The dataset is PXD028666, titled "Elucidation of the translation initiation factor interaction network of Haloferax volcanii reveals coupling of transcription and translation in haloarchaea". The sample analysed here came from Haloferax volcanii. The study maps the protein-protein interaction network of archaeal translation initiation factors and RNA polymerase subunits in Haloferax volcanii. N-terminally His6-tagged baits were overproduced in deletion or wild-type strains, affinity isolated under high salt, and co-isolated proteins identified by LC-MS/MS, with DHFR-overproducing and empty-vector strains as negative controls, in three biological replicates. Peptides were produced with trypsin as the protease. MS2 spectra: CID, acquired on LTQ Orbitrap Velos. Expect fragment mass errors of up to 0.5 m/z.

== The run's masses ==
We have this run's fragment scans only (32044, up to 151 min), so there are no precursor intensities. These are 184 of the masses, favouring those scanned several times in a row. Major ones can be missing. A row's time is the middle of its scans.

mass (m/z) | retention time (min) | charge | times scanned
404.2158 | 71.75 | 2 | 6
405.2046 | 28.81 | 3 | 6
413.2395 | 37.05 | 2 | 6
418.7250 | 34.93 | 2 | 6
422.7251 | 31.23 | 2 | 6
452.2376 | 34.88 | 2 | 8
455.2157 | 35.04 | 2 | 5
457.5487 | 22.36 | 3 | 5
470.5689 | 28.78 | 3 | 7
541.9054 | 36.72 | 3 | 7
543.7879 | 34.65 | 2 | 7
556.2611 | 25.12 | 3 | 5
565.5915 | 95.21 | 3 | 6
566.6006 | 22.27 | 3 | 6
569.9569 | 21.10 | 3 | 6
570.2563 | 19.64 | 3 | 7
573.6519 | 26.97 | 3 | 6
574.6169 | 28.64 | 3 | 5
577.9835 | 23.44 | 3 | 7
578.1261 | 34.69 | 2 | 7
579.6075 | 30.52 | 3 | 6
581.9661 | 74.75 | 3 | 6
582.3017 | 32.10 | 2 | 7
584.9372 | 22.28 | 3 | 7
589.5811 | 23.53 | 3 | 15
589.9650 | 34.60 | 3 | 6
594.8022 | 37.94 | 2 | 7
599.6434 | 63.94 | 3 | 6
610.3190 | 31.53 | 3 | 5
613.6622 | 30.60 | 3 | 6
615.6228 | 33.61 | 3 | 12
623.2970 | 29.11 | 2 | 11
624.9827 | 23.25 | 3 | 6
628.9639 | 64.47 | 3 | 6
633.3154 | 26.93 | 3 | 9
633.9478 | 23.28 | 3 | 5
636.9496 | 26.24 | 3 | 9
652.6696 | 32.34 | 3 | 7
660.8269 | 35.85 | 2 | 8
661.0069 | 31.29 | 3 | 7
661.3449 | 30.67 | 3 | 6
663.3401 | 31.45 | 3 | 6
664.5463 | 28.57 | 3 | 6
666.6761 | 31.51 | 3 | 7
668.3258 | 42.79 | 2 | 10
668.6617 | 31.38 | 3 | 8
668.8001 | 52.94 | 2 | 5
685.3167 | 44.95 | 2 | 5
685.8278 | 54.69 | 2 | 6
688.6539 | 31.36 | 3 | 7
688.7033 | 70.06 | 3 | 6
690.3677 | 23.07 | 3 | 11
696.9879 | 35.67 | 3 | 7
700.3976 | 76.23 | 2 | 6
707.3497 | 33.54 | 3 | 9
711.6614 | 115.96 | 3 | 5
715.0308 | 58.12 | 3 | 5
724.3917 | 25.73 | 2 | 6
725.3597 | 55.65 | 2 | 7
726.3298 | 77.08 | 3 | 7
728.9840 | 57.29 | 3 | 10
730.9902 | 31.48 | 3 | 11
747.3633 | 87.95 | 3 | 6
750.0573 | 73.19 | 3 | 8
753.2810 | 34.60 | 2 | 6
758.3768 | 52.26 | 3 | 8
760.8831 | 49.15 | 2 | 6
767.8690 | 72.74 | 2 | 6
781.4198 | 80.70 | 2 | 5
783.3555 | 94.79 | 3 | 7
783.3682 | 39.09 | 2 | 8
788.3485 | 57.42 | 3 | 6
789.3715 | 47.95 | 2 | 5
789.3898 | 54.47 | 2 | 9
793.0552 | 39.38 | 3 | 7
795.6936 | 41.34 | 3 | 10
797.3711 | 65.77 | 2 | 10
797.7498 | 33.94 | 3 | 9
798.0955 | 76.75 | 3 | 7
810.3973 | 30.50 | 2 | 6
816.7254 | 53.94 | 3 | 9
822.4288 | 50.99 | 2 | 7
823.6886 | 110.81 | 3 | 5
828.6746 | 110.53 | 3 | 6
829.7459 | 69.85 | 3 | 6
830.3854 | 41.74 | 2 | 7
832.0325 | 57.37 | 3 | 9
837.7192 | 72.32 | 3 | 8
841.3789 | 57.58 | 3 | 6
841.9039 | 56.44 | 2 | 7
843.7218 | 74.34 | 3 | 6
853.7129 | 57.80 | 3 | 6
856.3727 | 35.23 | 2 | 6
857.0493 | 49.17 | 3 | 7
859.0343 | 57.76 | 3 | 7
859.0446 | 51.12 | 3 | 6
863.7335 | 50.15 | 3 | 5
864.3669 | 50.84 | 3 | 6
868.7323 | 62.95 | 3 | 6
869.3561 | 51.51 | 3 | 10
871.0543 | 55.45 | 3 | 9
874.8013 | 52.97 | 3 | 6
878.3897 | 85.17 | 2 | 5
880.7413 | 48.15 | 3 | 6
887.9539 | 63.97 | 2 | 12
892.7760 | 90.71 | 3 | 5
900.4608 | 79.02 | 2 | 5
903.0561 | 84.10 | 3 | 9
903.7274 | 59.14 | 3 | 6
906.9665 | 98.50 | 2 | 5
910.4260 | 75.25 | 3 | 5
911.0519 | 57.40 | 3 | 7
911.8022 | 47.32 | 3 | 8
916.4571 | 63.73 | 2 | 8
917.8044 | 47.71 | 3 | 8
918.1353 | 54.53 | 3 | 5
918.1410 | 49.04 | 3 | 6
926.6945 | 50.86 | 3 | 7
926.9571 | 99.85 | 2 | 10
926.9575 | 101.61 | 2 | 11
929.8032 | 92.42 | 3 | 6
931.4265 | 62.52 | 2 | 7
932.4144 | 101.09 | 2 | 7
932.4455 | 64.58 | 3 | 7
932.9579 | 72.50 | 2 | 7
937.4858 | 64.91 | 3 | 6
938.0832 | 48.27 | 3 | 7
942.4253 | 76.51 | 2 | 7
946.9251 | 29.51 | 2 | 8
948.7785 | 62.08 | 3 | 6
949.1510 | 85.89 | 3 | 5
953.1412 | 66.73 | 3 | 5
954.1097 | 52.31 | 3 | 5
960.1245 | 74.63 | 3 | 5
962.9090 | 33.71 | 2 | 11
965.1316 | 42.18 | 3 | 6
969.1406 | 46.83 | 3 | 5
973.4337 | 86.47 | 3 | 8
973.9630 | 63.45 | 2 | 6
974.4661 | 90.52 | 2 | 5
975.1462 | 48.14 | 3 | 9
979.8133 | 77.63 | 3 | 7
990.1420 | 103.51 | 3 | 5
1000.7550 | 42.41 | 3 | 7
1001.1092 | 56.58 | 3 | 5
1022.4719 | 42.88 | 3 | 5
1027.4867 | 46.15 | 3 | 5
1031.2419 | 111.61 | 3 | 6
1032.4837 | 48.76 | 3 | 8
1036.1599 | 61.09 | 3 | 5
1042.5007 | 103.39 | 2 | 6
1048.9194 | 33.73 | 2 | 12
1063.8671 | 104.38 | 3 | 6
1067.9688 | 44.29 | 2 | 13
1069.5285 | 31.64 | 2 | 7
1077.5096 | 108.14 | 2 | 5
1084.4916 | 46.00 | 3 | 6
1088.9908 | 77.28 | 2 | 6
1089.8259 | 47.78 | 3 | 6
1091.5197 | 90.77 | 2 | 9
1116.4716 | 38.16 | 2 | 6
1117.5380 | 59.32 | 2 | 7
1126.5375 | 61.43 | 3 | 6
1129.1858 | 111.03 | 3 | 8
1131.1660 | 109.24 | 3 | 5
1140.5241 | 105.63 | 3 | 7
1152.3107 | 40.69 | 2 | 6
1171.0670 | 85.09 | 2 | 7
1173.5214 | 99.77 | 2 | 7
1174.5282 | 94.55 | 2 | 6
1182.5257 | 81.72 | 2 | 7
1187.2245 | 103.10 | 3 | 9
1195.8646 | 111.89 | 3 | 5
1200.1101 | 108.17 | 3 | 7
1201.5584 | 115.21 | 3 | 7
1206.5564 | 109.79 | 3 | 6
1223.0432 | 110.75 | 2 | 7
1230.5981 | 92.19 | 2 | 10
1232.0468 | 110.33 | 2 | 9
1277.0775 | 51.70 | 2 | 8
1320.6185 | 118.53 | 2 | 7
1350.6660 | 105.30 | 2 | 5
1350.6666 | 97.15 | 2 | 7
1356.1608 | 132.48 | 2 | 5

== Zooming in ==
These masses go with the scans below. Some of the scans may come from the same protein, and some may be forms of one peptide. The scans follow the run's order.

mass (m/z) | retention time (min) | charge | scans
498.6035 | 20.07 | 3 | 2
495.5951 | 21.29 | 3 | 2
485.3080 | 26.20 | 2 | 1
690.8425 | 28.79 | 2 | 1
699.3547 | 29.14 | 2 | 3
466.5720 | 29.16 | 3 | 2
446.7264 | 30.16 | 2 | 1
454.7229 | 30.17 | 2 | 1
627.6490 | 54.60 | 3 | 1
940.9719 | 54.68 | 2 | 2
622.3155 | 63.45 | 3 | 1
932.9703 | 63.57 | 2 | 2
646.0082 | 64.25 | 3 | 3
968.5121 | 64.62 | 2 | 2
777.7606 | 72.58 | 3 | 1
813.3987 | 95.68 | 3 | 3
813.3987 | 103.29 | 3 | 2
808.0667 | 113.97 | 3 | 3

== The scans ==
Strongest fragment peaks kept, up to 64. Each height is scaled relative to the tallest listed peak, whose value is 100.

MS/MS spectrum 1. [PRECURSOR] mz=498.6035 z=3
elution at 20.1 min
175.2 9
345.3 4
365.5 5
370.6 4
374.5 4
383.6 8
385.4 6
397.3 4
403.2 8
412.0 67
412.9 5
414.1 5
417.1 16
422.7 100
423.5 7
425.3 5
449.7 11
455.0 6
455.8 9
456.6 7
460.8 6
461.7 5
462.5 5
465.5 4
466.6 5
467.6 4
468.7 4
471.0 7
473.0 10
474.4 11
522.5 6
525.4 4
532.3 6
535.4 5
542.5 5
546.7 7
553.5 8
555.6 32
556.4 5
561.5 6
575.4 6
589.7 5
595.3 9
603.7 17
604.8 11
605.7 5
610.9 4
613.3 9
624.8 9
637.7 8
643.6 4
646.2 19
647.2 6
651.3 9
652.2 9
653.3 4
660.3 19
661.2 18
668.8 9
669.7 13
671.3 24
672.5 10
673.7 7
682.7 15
Potential peptides:
1. IDRHENVREVAR | very strong, 99%
Annotation: 175.2 [y1], 345.3 [y3], 385.4 [b3], 422.7 [y7(2+) or y10(3+)], 474.4 [y4], 522.5 [b4], 555.6 [y9(2+)], 613.3 [y5-NH3], 651.3 [b5], 660.3 [b11(2+)]

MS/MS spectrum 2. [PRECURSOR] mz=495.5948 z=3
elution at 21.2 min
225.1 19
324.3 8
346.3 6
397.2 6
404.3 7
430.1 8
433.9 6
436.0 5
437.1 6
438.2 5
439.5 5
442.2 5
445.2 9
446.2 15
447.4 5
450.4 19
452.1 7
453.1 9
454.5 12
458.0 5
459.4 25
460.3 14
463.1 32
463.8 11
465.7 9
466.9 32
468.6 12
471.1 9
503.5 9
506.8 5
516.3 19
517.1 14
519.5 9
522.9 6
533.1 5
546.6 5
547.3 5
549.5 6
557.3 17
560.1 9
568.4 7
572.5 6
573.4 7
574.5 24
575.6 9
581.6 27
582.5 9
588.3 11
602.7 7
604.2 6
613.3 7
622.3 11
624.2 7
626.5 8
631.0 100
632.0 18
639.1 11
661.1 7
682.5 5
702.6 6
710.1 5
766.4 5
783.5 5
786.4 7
Potential peptides:
1. SHVEDNTKAAALTK | very strong, 99%
Annotation: 225.1 [b2], 324.3 [b3], 453.1 [b4], 459.4 [y9(2+)], 466.9 [y13(3+)], 503.5 [y5], 517.1 [y10(2+)], 557.3 [y6-NH3], 568.4 [b5], 574.5 [y6], 575.6 [y6 iso1], 581.6 [y11(2+)], 631.0 [y12(2+)], 783.5 [b7]

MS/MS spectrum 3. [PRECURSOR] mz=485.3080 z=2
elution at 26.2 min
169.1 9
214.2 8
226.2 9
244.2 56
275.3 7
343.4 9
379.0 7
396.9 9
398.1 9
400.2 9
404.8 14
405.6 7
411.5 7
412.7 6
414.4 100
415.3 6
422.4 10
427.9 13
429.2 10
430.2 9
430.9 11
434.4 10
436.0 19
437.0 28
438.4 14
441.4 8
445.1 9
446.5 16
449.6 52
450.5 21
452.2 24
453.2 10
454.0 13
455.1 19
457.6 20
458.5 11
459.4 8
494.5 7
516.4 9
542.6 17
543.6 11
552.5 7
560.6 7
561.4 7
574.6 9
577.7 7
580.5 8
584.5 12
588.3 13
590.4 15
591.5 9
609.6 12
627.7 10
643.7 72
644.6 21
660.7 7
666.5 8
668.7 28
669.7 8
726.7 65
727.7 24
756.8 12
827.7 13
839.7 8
Potential peptides:
1. AAALTKAVPK | very strong, 99%
Annotation: 214.2 [b3], 244.2 [y2], 343.4 [y3], 379.0 [y7(2+)], 414.4 [y4], 415.3 [y4 iso1], 542.6 [y5], 609.6 [b7-H2O], 627.7 [b7], 643.7 [y6], 644.6 [y6 iso1], 726.7 [b8], 727.7 [b8 iso1], 756.8 [y7], 827.7 [y8]

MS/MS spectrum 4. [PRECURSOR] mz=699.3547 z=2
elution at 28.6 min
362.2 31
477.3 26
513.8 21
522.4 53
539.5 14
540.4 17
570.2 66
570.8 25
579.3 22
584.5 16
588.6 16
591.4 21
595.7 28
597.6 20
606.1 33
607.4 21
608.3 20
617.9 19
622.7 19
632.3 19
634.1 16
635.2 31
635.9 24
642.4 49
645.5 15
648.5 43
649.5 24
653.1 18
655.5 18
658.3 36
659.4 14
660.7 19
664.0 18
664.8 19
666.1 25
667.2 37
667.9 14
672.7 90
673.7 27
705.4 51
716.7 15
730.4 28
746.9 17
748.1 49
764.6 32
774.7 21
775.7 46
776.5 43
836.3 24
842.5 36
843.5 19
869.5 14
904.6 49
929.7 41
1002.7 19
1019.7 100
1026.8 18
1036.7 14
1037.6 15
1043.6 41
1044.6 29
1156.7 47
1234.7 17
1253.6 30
Potential peptides:
1. QLINSHVEDNTK | very strong, 99%
Annotation: 362.2 [y3], 477.3 [y4], 522.4 [y9(2+)], 539.5 [b5-NH3], 606.1 [y5], 705.4 [y6], 774.7 [b7-H2O], 842.5 [y7], 843.5 [y7 iso1], 929.7 [y8], 1036.7 [b9], 1043.6 [y9], 1044.6 [y9 iso1], 1156.7 [y10], 1234.7 [b11-NH3]

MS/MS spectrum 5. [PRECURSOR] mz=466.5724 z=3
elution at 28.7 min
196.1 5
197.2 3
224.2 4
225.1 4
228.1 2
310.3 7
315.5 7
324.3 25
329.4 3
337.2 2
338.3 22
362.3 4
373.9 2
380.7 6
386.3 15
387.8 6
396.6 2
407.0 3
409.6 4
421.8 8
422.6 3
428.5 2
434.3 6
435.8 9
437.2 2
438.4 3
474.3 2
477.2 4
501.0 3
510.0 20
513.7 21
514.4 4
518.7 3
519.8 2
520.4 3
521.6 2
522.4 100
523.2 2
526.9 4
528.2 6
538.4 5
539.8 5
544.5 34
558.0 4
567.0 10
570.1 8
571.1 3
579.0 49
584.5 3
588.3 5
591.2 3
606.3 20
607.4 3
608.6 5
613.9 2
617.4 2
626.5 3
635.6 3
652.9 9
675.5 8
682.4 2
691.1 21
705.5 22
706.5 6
The same neutral mass as scan 4, in a different charge state and at about the same time. Shared peaks include that scan's y3, y4, y5, y6 and y9(2+).
Potential peptides:
1. QLINSHVEDNTK | very strong, 99%
Annotation: 338.3 [b6-H2O(2+) or b3-NH3], 362.3 [y3], 386.3 [y10(3+)], 421.8 [y7(2+)], 477.2 [y4], 510.0 [b9-H2O(2+)], 522.4 [y9(2+)], 567.0 [b10-H2O(2+)], 579.0 [y10(2+)], 606.3 [y5], 607.4 [y5 iso1], 705.5 [y6], 706.5 [y6 iso1]

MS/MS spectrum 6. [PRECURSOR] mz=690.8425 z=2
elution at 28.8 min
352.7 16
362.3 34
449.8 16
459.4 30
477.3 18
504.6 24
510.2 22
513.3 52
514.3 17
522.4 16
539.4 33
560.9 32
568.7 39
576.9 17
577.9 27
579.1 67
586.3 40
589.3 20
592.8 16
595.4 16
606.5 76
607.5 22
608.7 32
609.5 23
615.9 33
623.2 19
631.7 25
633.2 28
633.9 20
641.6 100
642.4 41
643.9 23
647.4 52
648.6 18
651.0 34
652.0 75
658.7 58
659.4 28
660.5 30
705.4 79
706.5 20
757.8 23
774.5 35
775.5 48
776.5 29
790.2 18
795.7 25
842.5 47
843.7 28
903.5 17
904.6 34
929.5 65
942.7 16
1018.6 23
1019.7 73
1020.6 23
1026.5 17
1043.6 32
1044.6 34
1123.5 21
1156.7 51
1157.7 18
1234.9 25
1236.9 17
Compared with scan 4, this peptide measures about 17.02 Da lighter. The peaks in common include that scan's y3, y4, y5, y6, y7, y8, y9 and y10. Moved by the same mass: scan 4's b9 to 1019.7.
Potential peptides:
1. [Gln->pyro-Glu]-QLINSHVEDNTK | very strong, 99%
Annotation: 362.3 [y3], 477.3 [y4], 522.4 [b5-NH3], 539.4 [b5], 579.1 [y10(2+)], 589.3 [y5-NH3], 606.5 [y5], 607.5 [y5 iso1], 659.4 [b6-NH3], 705.4 [y6], 706.5 [y6 iso1], 775.5 [b7], 776.5 [b7 iso1], 842.5 [y7], 904.6 [b8], 929.5 [y8], 1019.7 [b9], 1020.6 [b9 iso1], 1043.6 [y9], 1156.7 [y10], 1157.7 [y10 iso1]

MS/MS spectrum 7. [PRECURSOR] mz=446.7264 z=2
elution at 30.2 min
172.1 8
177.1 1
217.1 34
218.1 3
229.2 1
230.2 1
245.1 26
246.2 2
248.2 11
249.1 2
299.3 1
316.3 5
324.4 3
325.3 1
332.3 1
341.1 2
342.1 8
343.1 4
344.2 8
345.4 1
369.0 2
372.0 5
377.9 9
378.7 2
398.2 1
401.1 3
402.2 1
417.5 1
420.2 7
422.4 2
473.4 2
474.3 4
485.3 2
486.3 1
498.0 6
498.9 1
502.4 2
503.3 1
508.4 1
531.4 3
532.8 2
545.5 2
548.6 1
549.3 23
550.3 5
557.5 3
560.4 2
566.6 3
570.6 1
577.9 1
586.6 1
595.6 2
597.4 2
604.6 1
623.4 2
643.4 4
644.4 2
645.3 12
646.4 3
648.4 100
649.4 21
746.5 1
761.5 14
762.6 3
Potential peptides:
1. MLVEGDTK | very strong, 99%
Annotation: 217.1 [a2], 245.1 [b2], 248.2 [y2], 316.3 [a3], 344.2 [b3], 420.2 [y4], 473.4 [b4], 549.3 [y5], 550.3 [y5 iso1], 645.3 [b6], 646.4 [b6 iso1], 648.4 [y6], 649.4 [y6 iso1], 761.5 [y7], 762.6 [y7 iso1]

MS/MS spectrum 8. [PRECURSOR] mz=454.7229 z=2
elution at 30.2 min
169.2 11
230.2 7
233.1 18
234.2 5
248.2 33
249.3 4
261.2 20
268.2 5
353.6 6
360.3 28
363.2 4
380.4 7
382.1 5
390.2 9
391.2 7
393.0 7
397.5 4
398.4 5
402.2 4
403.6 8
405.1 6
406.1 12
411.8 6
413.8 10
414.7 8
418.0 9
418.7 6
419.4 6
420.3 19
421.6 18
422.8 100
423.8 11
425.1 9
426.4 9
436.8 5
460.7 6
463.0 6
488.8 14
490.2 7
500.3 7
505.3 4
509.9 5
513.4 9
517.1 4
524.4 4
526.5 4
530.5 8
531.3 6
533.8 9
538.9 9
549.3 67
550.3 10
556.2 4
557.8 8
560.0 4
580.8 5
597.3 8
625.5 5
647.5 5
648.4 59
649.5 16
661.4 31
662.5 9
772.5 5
Against scan 7, the neutral mass is about 15.99 Da heavier. The peaks in common include that scan's y2, y4, y5 and y6. Shifted by that mass: scan 7's b2 to 261.2, b3 to 360.3, b6 to 661.4.
Potential peptides:
1. M[Oxidation]LVEGDTK | very strong, 99%
Annotation: 230.2 [y2-H2O], 233.1 [a2], 248.2 [y2], 261.2 [b2], 360.3 [b3], 363.2 [y3], 402.2 [y4-H2O], 420.3 [y4], 549.3 [y5], 550.3 [y5 iso1], 648.4 [y6], 649.5 [y6 iso1], 661.4 [b6], 662.5 [b6 iso1]

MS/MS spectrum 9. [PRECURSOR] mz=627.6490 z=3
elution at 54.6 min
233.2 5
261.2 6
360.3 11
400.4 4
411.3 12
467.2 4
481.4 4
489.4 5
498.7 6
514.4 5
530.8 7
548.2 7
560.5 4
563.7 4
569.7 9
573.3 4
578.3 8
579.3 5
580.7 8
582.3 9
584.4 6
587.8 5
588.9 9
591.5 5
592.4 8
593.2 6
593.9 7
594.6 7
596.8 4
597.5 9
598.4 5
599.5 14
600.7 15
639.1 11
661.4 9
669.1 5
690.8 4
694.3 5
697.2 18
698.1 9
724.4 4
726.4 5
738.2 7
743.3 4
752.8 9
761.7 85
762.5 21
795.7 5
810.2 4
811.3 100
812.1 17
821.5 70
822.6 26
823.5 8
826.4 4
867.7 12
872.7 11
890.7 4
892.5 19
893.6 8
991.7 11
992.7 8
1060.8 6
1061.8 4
Compared with scan 8, the neutral mass is about 972.49 Da heavier. Shared peaks include that scan's b2, b3 and b6.
Potential peptides:
1. M[Oxidation]LVEGDTKVAPVYEGEK | very strong, 99%
Annotation: 233.2 [a2], 261.2 [b2], 360.3 [b3], 411.3 [y7(2+)], 489.4 [b4], 560.5 [y10(2+)], 661.4 [b6], 697.2 [y13(2+)], 724.4 [y6], 761.7 [y14(2+)], 811.3 [y15(2+)], 821.5 [y7], 822.6 [y7 iso1], 867.7 [y16(2+)], 890.7 [b8], 892.5 [y8], 893.6 [y8 iso1], 991.7 [y9], 992.7 [y9 iso1], 1060.8 [b10], 1061.8 [b10 iso1]

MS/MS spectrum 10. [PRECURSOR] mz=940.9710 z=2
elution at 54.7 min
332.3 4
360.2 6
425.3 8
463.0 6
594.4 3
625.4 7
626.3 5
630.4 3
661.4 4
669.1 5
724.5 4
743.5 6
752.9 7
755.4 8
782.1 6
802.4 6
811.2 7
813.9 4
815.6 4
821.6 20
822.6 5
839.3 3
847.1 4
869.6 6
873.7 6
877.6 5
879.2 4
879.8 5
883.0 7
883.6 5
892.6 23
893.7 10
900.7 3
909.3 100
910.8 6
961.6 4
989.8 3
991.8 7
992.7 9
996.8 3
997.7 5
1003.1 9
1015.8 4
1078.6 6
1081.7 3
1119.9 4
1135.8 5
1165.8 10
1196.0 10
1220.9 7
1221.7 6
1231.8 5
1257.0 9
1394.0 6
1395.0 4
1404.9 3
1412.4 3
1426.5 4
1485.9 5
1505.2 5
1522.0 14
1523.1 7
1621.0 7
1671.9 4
The same neutral mass as scan 9, in a different charge state and at about the same time. The peaks in common include that scan's b6, y6, y7, y8, y9 and y15(2+).
Potential peptides:
1. M[Oxidation]LVEGDTKVAPVYEGEK | very strong, 99%
Annotation: 625.4 [y5], 661.4 [b6], 724.5 [y6], 811.2 [y15(2+)], 821.6 [y7], 822.6 [y7 iso1], 873.7 [b8-NH3], 892.6 [y8], 893.7 [y8 iso1], 989.8 [b9], 991.8 [y9], 1119.9 [y10], 1220.9 [y11], 1257.0 [b12], 1522.0 [y14], 1523.1 [y14 iso1], 1621.0 [y15]

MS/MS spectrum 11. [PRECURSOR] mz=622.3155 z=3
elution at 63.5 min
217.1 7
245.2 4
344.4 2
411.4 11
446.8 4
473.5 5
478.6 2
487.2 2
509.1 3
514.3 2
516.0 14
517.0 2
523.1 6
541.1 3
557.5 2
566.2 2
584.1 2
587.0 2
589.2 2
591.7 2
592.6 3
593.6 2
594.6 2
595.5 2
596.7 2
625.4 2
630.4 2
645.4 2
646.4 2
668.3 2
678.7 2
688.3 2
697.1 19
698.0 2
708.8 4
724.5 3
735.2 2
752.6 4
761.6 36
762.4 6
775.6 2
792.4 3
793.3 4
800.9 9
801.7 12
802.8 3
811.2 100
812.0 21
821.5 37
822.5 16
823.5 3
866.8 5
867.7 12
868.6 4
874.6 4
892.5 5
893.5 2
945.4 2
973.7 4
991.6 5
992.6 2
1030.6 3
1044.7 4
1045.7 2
Against scan 9, the neutral mass is about 16.00 Da lighter. The peaks in common include that scan's y7, y7(2+), y8, y9, y13(2+), y14(2+), y15(2+) and y16(2+). Moved by the same mass: that scan's b2 to 245.2, b4 to 473.5, b6 to 645.4, b8 to 874.6, b10 to 1044.7.
Potential peptides:
1. MLVEGDTKVAPVYEGEK | very strong, 99%
Annotation: 245.2 [b2], 411.4 [y7(2+)], 446.8 [y8(2+)], 473.5 [b4], 523.1 [b10(2+)], 625.4 [y5], 645.4 [b6], 697.1 [y13(2+)], 724.5 [y6], 761.6 [y14(2+)], 811.2 [y15(2+)], 821.5 [y7], 822.5 [y7 iso1], 867.7 [y16(2+)], 874.6 [b8], 892.5 [y8], 893.5 [y8 iso1], 973.7 [b9], 991.6 [y9], 992.6 [y9 iso1], 1044.7 [b10], 1045.7 [b10 iso1]

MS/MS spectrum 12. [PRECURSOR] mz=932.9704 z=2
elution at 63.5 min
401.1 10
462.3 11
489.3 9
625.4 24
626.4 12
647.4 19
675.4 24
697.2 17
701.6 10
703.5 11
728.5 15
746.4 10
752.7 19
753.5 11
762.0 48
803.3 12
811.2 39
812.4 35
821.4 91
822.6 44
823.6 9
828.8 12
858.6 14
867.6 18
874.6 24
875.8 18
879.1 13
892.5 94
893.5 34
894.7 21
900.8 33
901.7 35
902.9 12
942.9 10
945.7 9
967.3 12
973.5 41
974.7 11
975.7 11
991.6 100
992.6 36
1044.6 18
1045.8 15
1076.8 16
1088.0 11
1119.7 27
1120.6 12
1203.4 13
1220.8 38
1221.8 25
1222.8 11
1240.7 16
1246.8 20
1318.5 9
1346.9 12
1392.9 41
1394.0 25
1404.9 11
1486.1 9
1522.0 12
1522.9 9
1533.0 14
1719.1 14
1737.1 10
The same neutral mass as scan 11, at another charge and at about the same time. Shared peaks include scan 11's b10, y5, y7, y8, y9, y13(2+), y15(2+) and y16(2+).
Potential peptides:
1. MLVEGDTKVAPVYEGEK | very strong, 99%
Annotation: 462.3 [y4], 625.4 [y5], 626.4 [y5 iso1], 697.2 [y13(2+)], 728.5 [b7-H2O], 746.4 [b7], 811.2 [y15(2+)], 821.4 [y7], 822.6 [y7 iso1], 867.6 [y16(2+)], 874.6 [b8], 892.5 [y8], 893.5 [y8 iso1], 973.5 [b9], 974.7 [b9 iso1], 991.6 [y9], 992.6 [y9 iso1], 1044.6 [b10], 1119.7 [y10], 1120.6 [y10 iso1], 1220.8 [y11], 1221.8 [y11 iso1], 1240.7 [b12], 1392.9 [y13], 1394.0 [y13 iso1], 1522.0 [y14], 1522.9 [y14 iso1], 1533.0 [b14], 1719.1 [b16]

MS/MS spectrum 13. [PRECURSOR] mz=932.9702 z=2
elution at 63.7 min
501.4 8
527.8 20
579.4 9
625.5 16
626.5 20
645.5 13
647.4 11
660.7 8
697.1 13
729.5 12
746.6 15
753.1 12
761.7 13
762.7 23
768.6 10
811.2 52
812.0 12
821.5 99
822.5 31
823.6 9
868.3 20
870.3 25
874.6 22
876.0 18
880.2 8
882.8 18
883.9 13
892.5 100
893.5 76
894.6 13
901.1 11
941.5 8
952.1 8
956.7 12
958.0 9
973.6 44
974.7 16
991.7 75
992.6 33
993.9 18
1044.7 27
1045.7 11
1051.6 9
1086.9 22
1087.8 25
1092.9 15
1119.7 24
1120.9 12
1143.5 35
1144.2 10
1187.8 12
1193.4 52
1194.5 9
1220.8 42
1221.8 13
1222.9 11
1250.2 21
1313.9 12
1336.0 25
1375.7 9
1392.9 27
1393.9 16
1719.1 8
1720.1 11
Same precursor as scan 12 and at about the same time. Shared peaks include that scan's y7, y8, y9, y10, y11, y13, y13(2+) and y15(2+).
Potential peptides:
1. MLVEGDTKVAPVYEGEK | very strong, 99%
Annotation: 625.5 [y5], 645.5 [b6], 697.1 [y13(2+)], 746.6 [b7], 761.7 [y14(2+)], 811.2 [y15(2+)], 821.5 [y7], 822.5 [y7 iso1], 874.6 [b8], 892.5 [y8], 956.7 [b9-NH3], 973.6 [b9], 974.7 [b9 iso1], 991.7 [y9], 992.6 [y9 iso1], 1044.7 [b10], 1045.7 [b10 iso1], 1119.7 [y10], 1120.9 [y10 iso1], 1220.8 [y11], 1221.8 [y11 iso1], 1336.0 [y12], 1375.7 [y13-NH3 or a13], 1392.9 [y13], 1393.9 [y13 iso1], 1719.1 [b16]

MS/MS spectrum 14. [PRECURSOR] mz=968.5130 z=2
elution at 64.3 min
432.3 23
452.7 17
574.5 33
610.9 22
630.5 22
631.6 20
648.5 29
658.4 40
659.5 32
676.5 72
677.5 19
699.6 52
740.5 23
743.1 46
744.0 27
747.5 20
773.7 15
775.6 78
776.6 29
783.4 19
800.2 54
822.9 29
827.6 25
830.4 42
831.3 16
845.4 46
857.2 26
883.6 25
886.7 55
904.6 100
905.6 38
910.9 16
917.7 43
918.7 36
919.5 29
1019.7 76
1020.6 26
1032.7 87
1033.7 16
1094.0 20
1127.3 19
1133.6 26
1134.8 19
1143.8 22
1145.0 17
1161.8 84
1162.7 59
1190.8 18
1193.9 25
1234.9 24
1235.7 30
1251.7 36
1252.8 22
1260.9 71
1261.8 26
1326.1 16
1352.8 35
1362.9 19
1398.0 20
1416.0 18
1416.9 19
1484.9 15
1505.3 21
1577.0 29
Relative to scan 6, this peptide measures about 555.34 Da heavier. Shared peaks include that scan's b7, b8 and b9. Shifted by that mass: that scan's y3 to 917.7 (y9 here), y4 to 1032.7 (y10 here), y5 to 1161.8 (y11 here), y6 to 1260.9 (y12 here), y7 to 1398.0 (y13 here).
Potential peptides:
1. [Gln->pyro-Glu]-QLINSHVEDNTKAAALTK | very strong, 99%
Annotation: 432.3 [y4], 574.5 [y6], 648.5 [a6], 658.4 [b6-H2O], 676.5 [b6], 677.5 [b6 iso1], 699.6 [y13(2+)], 743.1 [y14(2+)], 747.5 [a7], 775.6 [b7], 776.6 [b7 iso1], 800.2 [y15(2+)], 904.6 [b8], 905.6 [b8 iso1], 917.7 [y9], 1019.7 [b9], 1020.6 [b9 iso1], 1032.7 [y10], 1033.7 [y10 iso1], 1133.6 [b10], 1134.8 [b10 iso1], 1161.8 [y11], 1162.7 [y11 iso1], 1234.9 [b11], 1260.9 [y12], 1261.8 [y12 iso1], 1362.9 [b12], 1398.0 [y13], 1416.9 [b13-NH3], 1484.9 [y14]

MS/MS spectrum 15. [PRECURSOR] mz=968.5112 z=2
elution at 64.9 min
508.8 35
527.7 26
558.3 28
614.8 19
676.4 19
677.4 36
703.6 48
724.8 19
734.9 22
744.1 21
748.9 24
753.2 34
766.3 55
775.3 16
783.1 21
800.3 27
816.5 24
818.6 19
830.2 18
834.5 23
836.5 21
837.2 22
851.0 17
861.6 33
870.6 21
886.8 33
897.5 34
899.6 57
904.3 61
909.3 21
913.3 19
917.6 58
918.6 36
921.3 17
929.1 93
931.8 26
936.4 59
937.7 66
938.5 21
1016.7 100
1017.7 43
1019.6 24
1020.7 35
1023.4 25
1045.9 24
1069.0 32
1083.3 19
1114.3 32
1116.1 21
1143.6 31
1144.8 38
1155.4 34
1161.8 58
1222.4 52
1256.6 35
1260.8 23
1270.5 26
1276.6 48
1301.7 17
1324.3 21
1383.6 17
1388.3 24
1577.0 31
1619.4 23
The same precursor as scan 14. Shared peaks include scan 14's b6, b7, b8, b9, y9, y11, y12 and y15(2+).
Potential peptides:
1. [Gln->pyro-Glu]-QLINSHVEDNTKAAALTK | strong, 90%
Annotation: 676.4 [b6], 753.2 [b14(2+)], 775.3 [b7], 800.3 [y15(2+)], 904.3 [b8], 913.3 [y17(2+)], 917.6 [y9], 918.6 [y9 iso1], 1019.6 [b9], 1161.8 [y11], 1260.8 [y12]

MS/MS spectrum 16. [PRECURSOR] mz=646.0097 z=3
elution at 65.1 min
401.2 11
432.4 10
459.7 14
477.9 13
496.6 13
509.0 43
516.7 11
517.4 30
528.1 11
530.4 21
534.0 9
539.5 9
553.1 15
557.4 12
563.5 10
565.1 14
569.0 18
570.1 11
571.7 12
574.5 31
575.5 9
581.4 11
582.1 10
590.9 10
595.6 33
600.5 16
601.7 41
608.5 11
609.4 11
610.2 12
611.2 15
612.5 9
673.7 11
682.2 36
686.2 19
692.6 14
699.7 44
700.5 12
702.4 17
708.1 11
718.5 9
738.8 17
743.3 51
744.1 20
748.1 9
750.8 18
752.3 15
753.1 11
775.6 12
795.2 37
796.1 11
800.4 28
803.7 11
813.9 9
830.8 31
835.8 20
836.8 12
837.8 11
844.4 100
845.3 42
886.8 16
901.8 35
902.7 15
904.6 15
The same neutral mass as scan 14, at another charge. Recurring here: scan 14's b7, y4, y6, y13(2+) and y14(2+).
Potential peptides:
1. [Gln->pyro-Glu]-QLINSHVEDNTKAAALTK | very strong, 99%
Annotation: 432.4 [y4], 574.5 [y6], 575.5 [y6 iso1], 581.4 [y11(2+)], 682.2 [b12(2+)], 699.7 [y13(2+)], 702.4 [y7], 743.3 [y14(2+)], 775.6 [b7]

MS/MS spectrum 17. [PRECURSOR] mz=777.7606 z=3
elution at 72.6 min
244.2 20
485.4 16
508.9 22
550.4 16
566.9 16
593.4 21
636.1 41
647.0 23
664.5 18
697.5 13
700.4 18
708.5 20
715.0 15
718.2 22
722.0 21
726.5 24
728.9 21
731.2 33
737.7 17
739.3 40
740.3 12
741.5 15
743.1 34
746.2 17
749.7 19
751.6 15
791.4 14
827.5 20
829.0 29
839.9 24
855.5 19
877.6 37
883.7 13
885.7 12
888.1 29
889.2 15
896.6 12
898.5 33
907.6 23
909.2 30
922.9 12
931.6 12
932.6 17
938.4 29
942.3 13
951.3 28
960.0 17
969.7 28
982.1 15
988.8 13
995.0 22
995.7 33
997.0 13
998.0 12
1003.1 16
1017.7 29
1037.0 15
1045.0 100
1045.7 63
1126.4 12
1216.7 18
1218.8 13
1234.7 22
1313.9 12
Compared with scan 14, the neutral mass is about 395.25 Da heavier. Shared peaks include scan 14's b11. Moved by the same mass: that scan's y4 to 827.5 (y8 here), y6 to 969.7 (y10 here).
Potential peptides:
1. [Gln->pyro-Glu]-QLINSHVEDNTKAAALTKAVPK | strong, 90%
Annotation: 244.2 [y2], 485.4 [y10(2+)], 708.5 [b13-H2O(2+)], 827.5 [y8], 898.5 [y9], 960.0 [b18(2+)], 969.7 [y10], 995.0 [b19(2+)], 1045.0 [b20(2+)], 1216.7 [b11-H2O], 1234.7 [b11]

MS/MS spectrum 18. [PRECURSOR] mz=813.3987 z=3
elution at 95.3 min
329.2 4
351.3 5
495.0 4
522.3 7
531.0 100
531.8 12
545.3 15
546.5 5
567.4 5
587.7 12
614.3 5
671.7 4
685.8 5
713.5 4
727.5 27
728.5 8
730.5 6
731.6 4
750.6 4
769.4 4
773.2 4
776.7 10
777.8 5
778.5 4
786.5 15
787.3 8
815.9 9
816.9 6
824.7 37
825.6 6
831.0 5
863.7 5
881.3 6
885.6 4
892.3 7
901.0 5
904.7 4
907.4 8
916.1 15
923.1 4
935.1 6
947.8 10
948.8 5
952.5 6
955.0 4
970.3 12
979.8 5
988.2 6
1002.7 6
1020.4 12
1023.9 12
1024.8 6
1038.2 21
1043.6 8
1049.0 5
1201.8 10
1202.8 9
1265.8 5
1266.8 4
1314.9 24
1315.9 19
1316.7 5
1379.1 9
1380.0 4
Potential peptides:
1. RGDTDRMLDLPVYDLM[Oxidation]TSPAR | very strong, 98%
Annotation: 329.2 [b3], 351.3 [b6(2+)], 531.0 [b9(2+)], 545.3 [b5], 546.5 [b5 iso1], 587.7 [b10(2+)], 815.9 [b14-H2O(2+) or b14-NH3(2+)], 824.7 [b14(2+)], 881.3 [b15(2+)], 947.8 [y16(2+)], 1043.6 [b9-NH3], 1265.8 [y11], 1266.8 [y11 iso1]

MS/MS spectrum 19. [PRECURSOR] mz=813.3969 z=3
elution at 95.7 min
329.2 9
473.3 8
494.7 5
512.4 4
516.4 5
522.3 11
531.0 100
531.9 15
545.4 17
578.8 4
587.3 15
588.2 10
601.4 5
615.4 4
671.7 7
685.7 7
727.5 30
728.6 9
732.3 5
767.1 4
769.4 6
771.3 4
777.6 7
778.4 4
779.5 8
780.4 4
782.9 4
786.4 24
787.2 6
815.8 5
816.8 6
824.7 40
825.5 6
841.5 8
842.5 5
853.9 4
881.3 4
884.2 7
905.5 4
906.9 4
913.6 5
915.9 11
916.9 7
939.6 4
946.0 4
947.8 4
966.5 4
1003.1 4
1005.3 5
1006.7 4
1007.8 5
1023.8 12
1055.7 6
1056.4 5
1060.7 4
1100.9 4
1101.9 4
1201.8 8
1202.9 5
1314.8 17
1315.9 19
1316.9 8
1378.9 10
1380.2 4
Same precursor as scan 18 and at about the same time. The peaks in common include scan 18's b3, b5, b9(2+), b10(2+), b14(2+), b15(2+) and y16(2+).
Potential peptides:
1. RGDTDRMLDLPVYDLM[Oxidation]TSPAR | very strong, 98%
Annotation: 329.2 [b3], 473.3 [b8(2+)], 531.0 [b9(2+)], 545.4 [b5], 587.3 [b10(2+)], 685.7 [b12(2+)], 767.1 [b13(2+)], 824.7 [b14(2+)], 881.3 [b15(2+)], 947.8 [y16(2+)], 1055.7 [y18(2+)], 1060.7 [b9], 1378.9 [y12]

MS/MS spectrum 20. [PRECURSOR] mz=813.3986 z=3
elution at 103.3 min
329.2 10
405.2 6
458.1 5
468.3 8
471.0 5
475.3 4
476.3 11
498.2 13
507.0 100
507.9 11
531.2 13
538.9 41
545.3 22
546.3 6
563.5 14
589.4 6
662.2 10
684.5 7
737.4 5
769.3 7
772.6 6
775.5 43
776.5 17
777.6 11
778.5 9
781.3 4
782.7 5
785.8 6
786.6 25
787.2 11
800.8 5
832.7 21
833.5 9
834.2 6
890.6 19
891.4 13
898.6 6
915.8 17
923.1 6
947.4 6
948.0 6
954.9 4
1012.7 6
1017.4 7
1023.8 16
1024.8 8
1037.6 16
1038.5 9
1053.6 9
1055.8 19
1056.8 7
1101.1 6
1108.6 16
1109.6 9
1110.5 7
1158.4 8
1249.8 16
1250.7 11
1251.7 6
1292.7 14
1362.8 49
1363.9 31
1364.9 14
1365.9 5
The same precursor as scan 18, but 8 min later. A modification may sit on another residue here, which would move the fragments between the two sites. The peaks in common include scan 18's b3, b5 and y16(2+).
Potential peptides:
1. RGDTDRM[Oxidation]LDLPVYDLMTSPAR | strong, 90%
Annotation: 329.2 [b3], 531.2 [y5], 538.9 [b9(2+)], 545.3 [b5], 546.3 [b5 iso1], 662.2 [y6], 775.5 [y7], 776.5 [y7 iso1], 787.2 [y14-H2O(2+)], 832.7 [b14(2+)], 890.6 [y8], 891.4 [y8 iso1], 947.4 [y16(2+)], 954.9 [b16(2+)], 1053.6 [y9], 1055.8 [y18(2+)], 1249.8 [y11], 1250.7 [y11 iso1], 1362.8 [y12], 1363.9 [y12 iso1]

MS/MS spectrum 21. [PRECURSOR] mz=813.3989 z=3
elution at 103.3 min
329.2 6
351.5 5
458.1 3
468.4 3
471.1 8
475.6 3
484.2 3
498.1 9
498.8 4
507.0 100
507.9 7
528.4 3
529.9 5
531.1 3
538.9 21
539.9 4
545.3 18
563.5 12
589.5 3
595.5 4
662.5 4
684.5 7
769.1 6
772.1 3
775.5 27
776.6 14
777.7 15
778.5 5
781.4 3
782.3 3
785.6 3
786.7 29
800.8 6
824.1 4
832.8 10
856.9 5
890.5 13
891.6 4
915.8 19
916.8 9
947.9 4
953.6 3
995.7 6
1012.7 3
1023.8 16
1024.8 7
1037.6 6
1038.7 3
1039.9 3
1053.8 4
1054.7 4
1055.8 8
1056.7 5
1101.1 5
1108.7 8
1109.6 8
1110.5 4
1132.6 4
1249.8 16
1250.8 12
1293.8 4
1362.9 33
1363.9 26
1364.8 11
The same precursor as scan 20 and at about the same time. Shared peaks include that scan's b9(2+), b14(2+), y6, y7, y8, y11, y12 and y18(2+).
Potential peptides:
1. RGDTDRM[Oxidation]LDLPVYDLMTSPAR | very strong, 99%
Annotation: 329.2 [b3], 528.4 [b5-NH3], 538.9 [b9(2+)], 545.3 [b5], 595.5 [b10(2+)], 662.5 [y6], 775.5 [y7], 776.6 [y7 iso1], 832.8 [b14(2+)], 890.5 [y8], 891.6 [y8 iso1], 1055.8 [y18(2+)], 1249.8 [y11], 1250.8 [y11 iso1], 1362.9 [y12], 1363.9 [y12 iso1]

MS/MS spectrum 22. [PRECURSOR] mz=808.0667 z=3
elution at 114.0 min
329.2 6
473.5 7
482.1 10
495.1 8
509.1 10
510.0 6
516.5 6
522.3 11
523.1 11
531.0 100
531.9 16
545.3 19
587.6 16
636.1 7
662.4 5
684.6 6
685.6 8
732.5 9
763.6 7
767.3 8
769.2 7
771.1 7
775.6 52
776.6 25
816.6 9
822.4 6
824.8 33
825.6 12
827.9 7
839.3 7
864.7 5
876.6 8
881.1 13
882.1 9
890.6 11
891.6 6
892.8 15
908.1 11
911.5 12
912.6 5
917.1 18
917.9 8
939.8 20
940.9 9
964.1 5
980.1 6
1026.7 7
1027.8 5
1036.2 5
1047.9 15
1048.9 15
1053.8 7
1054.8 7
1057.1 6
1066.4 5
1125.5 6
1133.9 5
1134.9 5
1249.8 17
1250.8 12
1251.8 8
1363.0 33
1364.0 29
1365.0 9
Relative to scan 19, the neutral mass is about 15.99 Da lighter. The peaks in common include that scan's b3, b5, b8(2+), b9(2+), b10(2+), b12(2+), b14(2+) and b15(2+). Moved by the same mass, divided by the ion's charge: that scan's y12 to 1363.0, y16(2+) to 939.8, y18(2+) to 1047.9.
Potential peptides:
1. RGDTDRMLDLPVYDLMTSPAR | very strong, 99%
Annotation: 329.2 [b3], 473.5 [b8(2+)], 531.0 [b9(2+)], 545.3 [b5], 587.6 [b10(2+)], 636.1 [b11(2+)], 662.4 [y6], 685.6 [b12(2+)], 775.6 [y7], 776.6 [y7 iso1], 824.8 [b14(2+)], 881.1 [b15(2+)], 890.6 [y8], 891.6 [y8 iso1], 939.8 [y16(2+)], 1047.9 [y18(2+)], 1053.8 [y9], 1133.9 [y20(2+)], 1249.8 [y11], 1250.8 [y11 iso1], 1363.0 [y12], 1364.0 [y12 iso1]

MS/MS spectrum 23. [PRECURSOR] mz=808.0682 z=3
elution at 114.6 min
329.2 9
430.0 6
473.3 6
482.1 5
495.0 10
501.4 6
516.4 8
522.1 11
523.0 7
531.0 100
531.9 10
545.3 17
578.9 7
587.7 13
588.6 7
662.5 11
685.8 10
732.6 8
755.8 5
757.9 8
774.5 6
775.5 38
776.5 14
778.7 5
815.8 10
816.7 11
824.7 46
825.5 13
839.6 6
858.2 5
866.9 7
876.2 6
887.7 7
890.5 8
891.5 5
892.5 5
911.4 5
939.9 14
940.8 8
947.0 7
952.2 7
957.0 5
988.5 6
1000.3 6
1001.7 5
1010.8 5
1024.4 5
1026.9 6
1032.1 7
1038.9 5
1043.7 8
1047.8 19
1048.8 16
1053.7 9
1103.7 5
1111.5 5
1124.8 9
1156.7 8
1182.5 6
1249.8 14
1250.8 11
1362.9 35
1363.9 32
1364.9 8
Same precursor as scan 22. Shared peaks include scan 22's y6, y7, y8, y9, y11, y12, y16(2+) and y18(2+).
Potential peptides:
1. RGDTDRMLDLPVYDLMTSPAR | very strong, 99%
Annotation: 329.2 [b3], 531.0 [b9(2+)], 545.3 [b5], 587.7 [b10(2+) or b15(3+)], 662.5 [y6], 685.8 [b12(2+)], 775.5 [y7], 776.5 [y7 iso1], 815.8 [b14-H2O(2+)], 824.7 [b14(2+)], 890.5 [y8], 891.5 [y8 iso1], 939.9 [y16(2+)], 1043.7 [b9-NH3], 1047.8 [y18(2+)], 1053.7 [y9], 1124.8 [b20(2+) or y20-H2O(2+)], 1156.7 [b10-NH3], 1249.8 [y11], 1250.8 [y11 iso1], 1362.9 [y12], 1363.9 [y12 iso1]

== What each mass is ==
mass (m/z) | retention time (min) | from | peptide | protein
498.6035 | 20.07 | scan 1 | IDRHENVREVAR | CBS domain-containing protein (A0A558GDP7)
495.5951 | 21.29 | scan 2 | SHVEDNTKAAALTK | CBS domain-containing protein (A0A558GDP7)
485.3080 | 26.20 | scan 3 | AAALTKAVPK | CBS domain-containing protein (A0A558GDP7)
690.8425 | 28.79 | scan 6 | [Gln->pyro-Glu]-QLINSHVEDNTK | CBS domain-containing protein (A0A558GDP7)
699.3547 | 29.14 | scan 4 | QLINSHVEDNTK | CBS domain-containing protein (A0A558GDP7)
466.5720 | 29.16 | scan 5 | QLINSHVEDNTK | CBS domain-containing protein (A0A558GDP7)
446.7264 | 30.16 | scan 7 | MLVEGDTK | CBS domain-containing protein (A0A558GDP7)
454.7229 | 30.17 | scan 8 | M[Oxidation]LVEGDTK | CBS domain-containing protein (A0A558GDP7)
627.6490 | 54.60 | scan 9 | M[Oxidation]LVEGDTKVAPVYEGEK | CBS domain-containing protein (A0A558GDP7)
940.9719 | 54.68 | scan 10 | M[Oxidation]LVEGDTKVAPVYEGEK | CBS domain-containing protein (A0A558GDP7)
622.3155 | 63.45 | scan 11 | MLVEGDTKVAPVYEGEK | CBS domain-containing protein (A0A558GDP7)
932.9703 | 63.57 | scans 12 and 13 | MLVEGDTKVAPVYEGEK | CBS domain-containing protein (A0A558GDP7)
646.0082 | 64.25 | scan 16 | [Gln->pyro-Glu]-QLINSHVEDNTKAAALTK | CBS domain-containing protein (A0A558GDP7)
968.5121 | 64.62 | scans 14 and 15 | [Gln->pyro-Glu]-QLINSHVEDNTKAAALTK | CBS domain-containing protein (A0A558GDP7)
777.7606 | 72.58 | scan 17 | [Gln->pyro-Glu]-QLINSHVEDNTKAAALTKAVPK | CBS domain-containing protein (A0A558GDP7)
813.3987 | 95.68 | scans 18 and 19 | RGDTDRMLDLPVYDLM[Oxidation]TSPAR | CBS domain-containing protein (A0A558GDP7)
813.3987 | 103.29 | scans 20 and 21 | RGDTDRM[Oxidation]LDLPVYDLMTSPAR | CBS domain-containing protein (A0A558GDP7)
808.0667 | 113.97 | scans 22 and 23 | RGDTDRMLDLPVYDLMTSPAR | CBS domain-containing protein (A0A558GDP7)

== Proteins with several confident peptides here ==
- Scans 1, 2, 3, 4, 5, 6, 7, 8, 9, 10, 11, 12, 13, 14, 15, 16, 17, 18, 19, 20, 21, 22 and 23: 9 peptides of CBS domain-containing protein (FQA18_03875, A0A558GDP7). These scans cover residues 51-101 and 191-211 of its 380 residues.